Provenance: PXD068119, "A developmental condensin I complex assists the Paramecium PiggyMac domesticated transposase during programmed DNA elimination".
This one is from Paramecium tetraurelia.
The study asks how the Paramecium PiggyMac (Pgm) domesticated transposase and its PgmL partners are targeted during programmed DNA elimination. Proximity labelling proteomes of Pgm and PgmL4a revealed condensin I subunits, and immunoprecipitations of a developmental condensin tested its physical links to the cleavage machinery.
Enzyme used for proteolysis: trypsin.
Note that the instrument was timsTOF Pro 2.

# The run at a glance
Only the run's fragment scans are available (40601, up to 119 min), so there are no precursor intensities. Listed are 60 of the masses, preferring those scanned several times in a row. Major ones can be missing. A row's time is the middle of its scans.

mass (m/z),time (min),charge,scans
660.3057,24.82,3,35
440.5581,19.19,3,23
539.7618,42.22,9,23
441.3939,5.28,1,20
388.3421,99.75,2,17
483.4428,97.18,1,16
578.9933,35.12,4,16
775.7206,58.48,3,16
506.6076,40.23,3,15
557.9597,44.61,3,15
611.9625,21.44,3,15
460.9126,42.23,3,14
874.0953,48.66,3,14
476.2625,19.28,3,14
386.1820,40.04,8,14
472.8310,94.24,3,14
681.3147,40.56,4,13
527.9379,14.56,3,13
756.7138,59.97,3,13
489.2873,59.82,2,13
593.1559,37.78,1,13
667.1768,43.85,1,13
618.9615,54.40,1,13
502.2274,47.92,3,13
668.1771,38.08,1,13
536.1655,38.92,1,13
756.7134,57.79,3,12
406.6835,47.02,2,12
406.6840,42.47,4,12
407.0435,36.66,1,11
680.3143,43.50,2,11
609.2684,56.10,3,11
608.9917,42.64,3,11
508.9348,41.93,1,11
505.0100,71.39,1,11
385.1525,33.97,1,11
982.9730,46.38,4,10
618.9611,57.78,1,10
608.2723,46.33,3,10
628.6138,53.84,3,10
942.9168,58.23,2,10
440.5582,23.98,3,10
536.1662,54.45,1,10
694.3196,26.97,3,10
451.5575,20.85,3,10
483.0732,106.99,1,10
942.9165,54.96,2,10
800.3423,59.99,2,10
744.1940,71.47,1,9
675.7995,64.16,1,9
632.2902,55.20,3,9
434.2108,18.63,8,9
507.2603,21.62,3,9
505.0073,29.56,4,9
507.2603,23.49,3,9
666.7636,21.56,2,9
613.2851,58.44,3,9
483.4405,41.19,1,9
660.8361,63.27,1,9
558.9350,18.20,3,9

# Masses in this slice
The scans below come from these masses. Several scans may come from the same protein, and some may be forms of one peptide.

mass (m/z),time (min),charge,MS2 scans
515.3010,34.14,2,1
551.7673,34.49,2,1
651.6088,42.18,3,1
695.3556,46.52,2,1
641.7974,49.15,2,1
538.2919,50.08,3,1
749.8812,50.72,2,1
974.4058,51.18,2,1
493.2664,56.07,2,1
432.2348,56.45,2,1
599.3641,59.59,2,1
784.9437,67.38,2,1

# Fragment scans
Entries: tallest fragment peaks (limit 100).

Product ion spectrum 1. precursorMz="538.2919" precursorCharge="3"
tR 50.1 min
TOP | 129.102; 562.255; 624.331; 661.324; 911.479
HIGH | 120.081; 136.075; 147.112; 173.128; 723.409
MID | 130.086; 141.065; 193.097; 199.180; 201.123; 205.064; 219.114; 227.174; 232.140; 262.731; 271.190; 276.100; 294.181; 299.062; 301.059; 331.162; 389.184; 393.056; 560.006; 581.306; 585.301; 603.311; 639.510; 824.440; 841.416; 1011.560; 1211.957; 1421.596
Best hit: M[+15.9949]GALITVSTVSDKFK 99%
Protein: 40S ribosomal protein S25 (GSPATT00034952001, A0C3V6)
Explained peaks: 911.479 y8, 624.331 y5, 129.102 y1-H2O, 120.081 imm(F), 173.128 int TV-CO, 147.112 y1, 723.409 y6, 276.100 b3, 201.123 int TV, 824.440 y7, 130.086 y1-NH3, 585.301 b6-H2O, 389.184 b4, 603.311 b6, 199.180 int LI-CO, 331.162 int SDK, 205.064 b2, 227.174 int LI, 294.181 y2, 141.065 b2-CH4SO

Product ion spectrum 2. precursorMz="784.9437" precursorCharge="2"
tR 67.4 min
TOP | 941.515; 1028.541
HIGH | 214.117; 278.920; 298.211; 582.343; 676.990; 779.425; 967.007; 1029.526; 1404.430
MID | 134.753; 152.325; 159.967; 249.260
Best hit: VNITLSPTPFVPQR 60%
Protein: Aminomethyltransferase (GSPATT00023186001, A0E3Z6), if the peptide is right
Explained peaks: 941.515 y8, 1028.541 y9, 214.117 b2

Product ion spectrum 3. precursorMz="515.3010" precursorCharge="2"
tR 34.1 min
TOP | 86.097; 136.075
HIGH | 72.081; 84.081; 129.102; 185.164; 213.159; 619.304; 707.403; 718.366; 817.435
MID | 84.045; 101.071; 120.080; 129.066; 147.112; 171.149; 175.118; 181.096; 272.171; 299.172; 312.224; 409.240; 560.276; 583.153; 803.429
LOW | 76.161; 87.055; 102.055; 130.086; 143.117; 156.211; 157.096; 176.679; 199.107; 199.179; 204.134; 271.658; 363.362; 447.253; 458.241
Best hit: LVVVGDGSVGK 99%
Protein: Chromosome undetermined scaffold_39, whole genome shotgun sequence (rac_C03, Q3SDN4)
Explained peaks: 86.097 imm(L/I), 185.164 a2, 817.435 y9, 619.304 y7, 213.159 b2, 72.081 imm(V), 129.102 y1-H2O, 718.366 y8, 84.081 imm(K-NH3), 147.112 y1, 312.224 b3, 447.253 y5, 204.134 y2, 157.096 int VG, 130.086 y1-NH3

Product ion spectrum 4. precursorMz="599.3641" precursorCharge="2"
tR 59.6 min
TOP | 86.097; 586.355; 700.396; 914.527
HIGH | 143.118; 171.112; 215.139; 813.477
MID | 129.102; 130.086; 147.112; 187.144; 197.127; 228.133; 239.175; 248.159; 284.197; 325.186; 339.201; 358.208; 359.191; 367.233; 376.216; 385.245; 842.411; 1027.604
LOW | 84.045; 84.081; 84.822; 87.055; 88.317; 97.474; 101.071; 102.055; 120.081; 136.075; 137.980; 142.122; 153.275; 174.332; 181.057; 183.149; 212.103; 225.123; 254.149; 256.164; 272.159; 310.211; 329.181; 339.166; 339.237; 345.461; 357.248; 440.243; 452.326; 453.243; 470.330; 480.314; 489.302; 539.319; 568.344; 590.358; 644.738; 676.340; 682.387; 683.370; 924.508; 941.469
Best hit: GLLTLNPIQTK 99%
Protein: GCF C-terminal domain-containing protein (GSPATT00017878001, A0DKI1)
Explained peaks: 86.097 imm(L/I), 586.355 y5, 914.527 y8, 700.396 y6, 813.477 y7, 143.118 a2, 215.139 int LT, 171.112 b2, 187.144 int LT-CO, 1027.604 y9, 367.233 b4-H2O, 284.197 b3, 376.216 y3, 385.245 b4, 339.201 int PIQ, 358.208 y3-H2O, 248.159 y2, 147.112 y1, 325.186 int LNP, 197.127 int LT-H2O, 129.102 y1-H2O, 359.191 y3-NH3, 130.086 y1-NH3, 228.133 int LN, 101.071 imm(Q), 480.314 b5-H2O, 683.370 y6-NH3, 453.243 int NPIQ, 682.387 y6-H2O, 568.344 y5-H2O, 84.081 imm(K-NH3), 590.358 precursor-H2O++, 489.302 y4, 357.248 a4, 329.181 int TLN, 87.055 imm(N), 212.103 int NP, 84.045 imm(Q-NH3)

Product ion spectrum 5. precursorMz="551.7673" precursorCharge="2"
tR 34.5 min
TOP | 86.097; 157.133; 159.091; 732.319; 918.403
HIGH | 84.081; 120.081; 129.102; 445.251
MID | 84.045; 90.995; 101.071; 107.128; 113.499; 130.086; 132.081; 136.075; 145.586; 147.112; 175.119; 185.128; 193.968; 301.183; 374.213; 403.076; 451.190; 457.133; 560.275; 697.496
Best hit: AIWGDDAAQR 99%
Protein: ADP/ATP translocase (GSPATT00003311001, A0DZ75)
Explained peaks: 918.403 y8, 732.319 y7, 157.133 a2, 159.091 imm(W), 86.097 imm(L/I), 445.251 y4, 560.275 y5, 185.128 b2, 84.045 imm(Q-NH3), 451.190 y8-NH3++, 374.213 y3, 175.119 y1, 101.071 imm(Q)

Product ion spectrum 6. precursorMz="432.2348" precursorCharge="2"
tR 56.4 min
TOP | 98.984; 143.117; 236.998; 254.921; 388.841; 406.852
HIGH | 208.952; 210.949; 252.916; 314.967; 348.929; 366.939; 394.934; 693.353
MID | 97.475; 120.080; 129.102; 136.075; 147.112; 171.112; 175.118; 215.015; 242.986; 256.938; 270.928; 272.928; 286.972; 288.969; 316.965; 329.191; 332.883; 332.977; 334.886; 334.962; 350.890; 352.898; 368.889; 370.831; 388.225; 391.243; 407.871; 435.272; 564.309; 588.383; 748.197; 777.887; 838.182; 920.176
Best hit: GLEEFLR 45%
Protein: PX domain-containing protein (GSPATT00007192001, A0CDW3), if the peptide is right
Explained peaks: 143.117 a2, 693.353 y5, 564.309 y4, 435.272 y3, 120.080 imm(F), 171.112 b2, 175.118 y1

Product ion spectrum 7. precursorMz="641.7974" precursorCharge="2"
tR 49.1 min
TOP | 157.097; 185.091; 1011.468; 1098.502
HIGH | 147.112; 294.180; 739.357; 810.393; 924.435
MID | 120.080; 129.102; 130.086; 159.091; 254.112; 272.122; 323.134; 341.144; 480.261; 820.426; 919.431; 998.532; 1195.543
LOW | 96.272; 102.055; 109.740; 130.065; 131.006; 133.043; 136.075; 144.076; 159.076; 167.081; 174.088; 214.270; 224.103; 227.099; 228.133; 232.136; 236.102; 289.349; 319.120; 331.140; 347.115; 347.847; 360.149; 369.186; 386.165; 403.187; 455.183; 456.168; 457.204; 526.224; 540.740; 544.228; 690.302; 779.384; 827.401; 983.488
Best hit: SPSSNAVC[+57.0215]WFK 99%
Protein: Mini antigen (GSPATT00009130001, A0CPM1)
Explained peaks: 1098.502 y9, 157.097 a2, 1011.468 y8, 185.091 b2, 810.393 y6, 739.357 y5, 924.435 y7, 294.180 y2, 147.112 y1, 480.261 y3, 272.122 b3, 129.102 y1-H2O, 254.112 b3-H2O, 120.080 imm(F), 1195.543 y10, 130.086 y1-NH3, 159.091 imm(W), 341.144 b4-H2O, 347.115 int C[+57.0215]W, 457.204 int PSSNA, 133.043 imm(C(cam)), 455.183 b5-H2O, 386.165 int PSSN, 360.149 int SSNA, 456.168 b5-NH3, 167.081 b2-H2O, 526.224 b6-H2O, 331.140 int AVC[+57.0215], 319.120 int C[+57.0215]W-CO

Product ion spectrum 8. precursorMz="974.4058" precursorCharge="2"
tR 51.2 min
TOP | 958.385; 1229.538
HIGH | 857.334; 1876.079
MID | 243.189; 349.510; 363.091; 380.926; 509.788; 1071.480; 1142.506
Best hit: C[+57.0215]SDAADVSALTSSNC[+57.0215]FDK 90%
Protein: a variant or close relative of Mini antigen (GSPATT00009130001, A0CPM1)
Explained peaks: 1229.538 y11, 958.385 y8, 857.334 y7, 1071.480 y9, 1142.506 y10, 363.091 b3

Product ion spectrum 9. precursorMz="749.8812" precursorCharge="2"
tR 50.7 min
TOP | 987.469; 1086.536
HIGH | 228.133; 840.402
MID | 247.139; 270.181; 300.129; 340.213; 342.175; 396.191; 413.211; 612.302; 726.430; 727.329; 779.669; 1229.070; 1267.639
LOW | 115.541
Best hit: LNNAVFLDNTSYK 99%
Protein: 40S ribosomal protein S25 (GSPATT00034952001, A0C3V6)
Explained peaks: 987.469 y8, 1086.536 y9, 840.402 y7, 228.133 b2, 727.329 y6, 342.175 b3, 413.211 b4, 612.302 y5, 300.129 int NNA, 396.191 b4-NH3

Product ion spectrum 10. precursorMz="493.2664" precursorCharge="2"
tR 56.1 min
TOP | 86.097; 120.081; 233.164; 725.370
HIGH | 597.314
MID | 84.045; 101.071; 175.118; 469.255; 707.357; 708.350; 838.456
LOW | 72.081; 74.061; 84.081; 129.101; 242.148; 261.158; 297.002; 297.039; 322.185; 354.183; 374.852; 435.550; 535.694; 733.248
Best hit: FIQQFFR 99%
Protein: GCF C-terminal domain-containing protein (GSPATT00017878001, A0DKI1)
Explained peaks: 725.370 y5, 120.081 imm(F), 233.164 a2, 86.097 imm(L/I), 597.314 y4, 175.118 y1, 708.350 y5-NH3, 101.071 imm(Q), 469.255 y3, 84.045 imm(Q-NH3), 838.456 y6, 261.158 b2, 322.185 y2, 242.148 int IQ

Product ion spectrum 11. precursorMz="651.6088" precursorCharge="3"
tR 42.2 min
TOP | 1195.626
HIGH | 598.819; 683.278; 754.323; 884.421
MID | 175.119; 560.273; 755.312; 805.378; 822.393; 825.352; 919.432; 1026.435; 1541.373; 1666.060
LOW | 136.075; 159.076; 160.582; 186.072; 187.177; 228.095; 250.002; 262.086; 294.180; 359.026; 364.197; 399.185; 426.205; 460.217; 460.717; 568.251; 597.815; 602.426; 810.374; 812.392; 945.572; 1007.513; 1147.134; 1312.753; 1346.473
Best hit: TGSVTC[+57.0215]SSFSNAADC[+57.0215]NFK 90%
Protein: Mini antigen (GSPATT00009130001, A0CPM1)
Explained peaks: 683.278 y5, 825.352 y7, 1026.435 y9, 568.251 y4, 294.180 y2, 228.095 b3-H2O, 159.076 b2

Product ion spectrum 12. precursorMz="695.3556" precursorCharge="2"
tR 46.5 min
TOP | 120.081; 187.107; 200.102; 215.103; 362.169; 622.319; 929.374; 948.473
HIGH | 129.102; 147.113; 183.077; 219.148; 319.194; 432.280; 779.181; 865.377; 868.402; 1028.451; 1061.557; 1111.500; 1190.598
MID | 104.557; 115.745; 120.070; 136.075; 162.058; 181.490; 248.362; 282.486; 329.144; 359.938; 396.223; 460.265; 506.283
Best hit: AQELC[+57.0215]DQLLATK 99%
Protein: Aminomethyltransferase (GSPATT00023186001, A0E3Z6)
Explained peaks: 948.473 y8, 200.102 b2, 183.077 b2-NH3, 1061.557 y9, 1190.598 y10, 432.280 y4, 129.102 y1-H2O, 319.194 y3, 147.113 y1, 329.144 b3

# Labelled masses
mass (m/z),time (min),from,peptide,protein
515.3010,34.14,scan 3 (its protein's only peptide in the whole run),LVVVGDGSVGK,"Chromosome undetermined scaffold_39, whole genome shotgun sequence (Q3SDN4) (rests on one peptide)"
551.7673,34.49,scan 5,AIWGDDAAQR,ADP/ATP translocase (A0DZ75)
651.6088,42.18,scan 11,TGSVTC[+57.0215]SSFSNAADC[+57.0215]NFK,Mini antigen (A0CPM1)
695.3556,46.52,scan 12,AQELC[+57.0215]DQLLATK,Aminomethyltransferase (A0E3Z6)
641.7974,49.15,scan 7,SPSSNAVC[+57.0215]WFK,Mini antigen (A0CPM1)
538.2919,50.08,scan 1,M[+15.9949]GALITVSTVSDKFK,40S ribosomal protein S25 (A0C3V6)
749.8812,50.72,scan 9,LNNAVFLDNTSYK,40S ribosomal protein S25 (A0C3V6)
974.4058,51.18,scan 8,C[+57.0215]SDAADVSALTSSNC[+57.0215]FDK,a variant or close relative of Mini antigen (A0CPM1)
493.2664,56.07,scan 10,FIQQFFR,GCF C-terminal domain-containing protein (A0DKI1)
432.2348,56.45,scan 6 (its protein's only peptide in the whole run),GLEEFLR (only a guess),"PX domain-containing protein (A0CDW3), if the peptide is right (rests on one peptide)"
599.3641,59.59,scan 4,GLLTLNPIQTK,GCF C-terminal domain-containing protein (A0DKI1)
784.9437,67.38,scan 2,VNITLSPTPFVPQR (uncertain),"Aminomethyltransferase (A0E3Z6), if the peptide is right"

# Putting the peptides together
- Scans 1 and 9: 2 peptides of 40S ribosomal protein S25 (GSPATT00034952001, A0C3V6). These scans cover residues 103-115 and 124-138 of its 204 residues.
- Scans 4 and 10: 2 peptides of GCF C-terminal domain-containing protein (GSPATT00017878001, A0DKI1). These scans cover residues 426-443 of its 514 residues.
- Scans 7, 8 and 11: 3 peptides of Mini antigen (GSPATT00009130001, A0CPM1) or of its close relatives.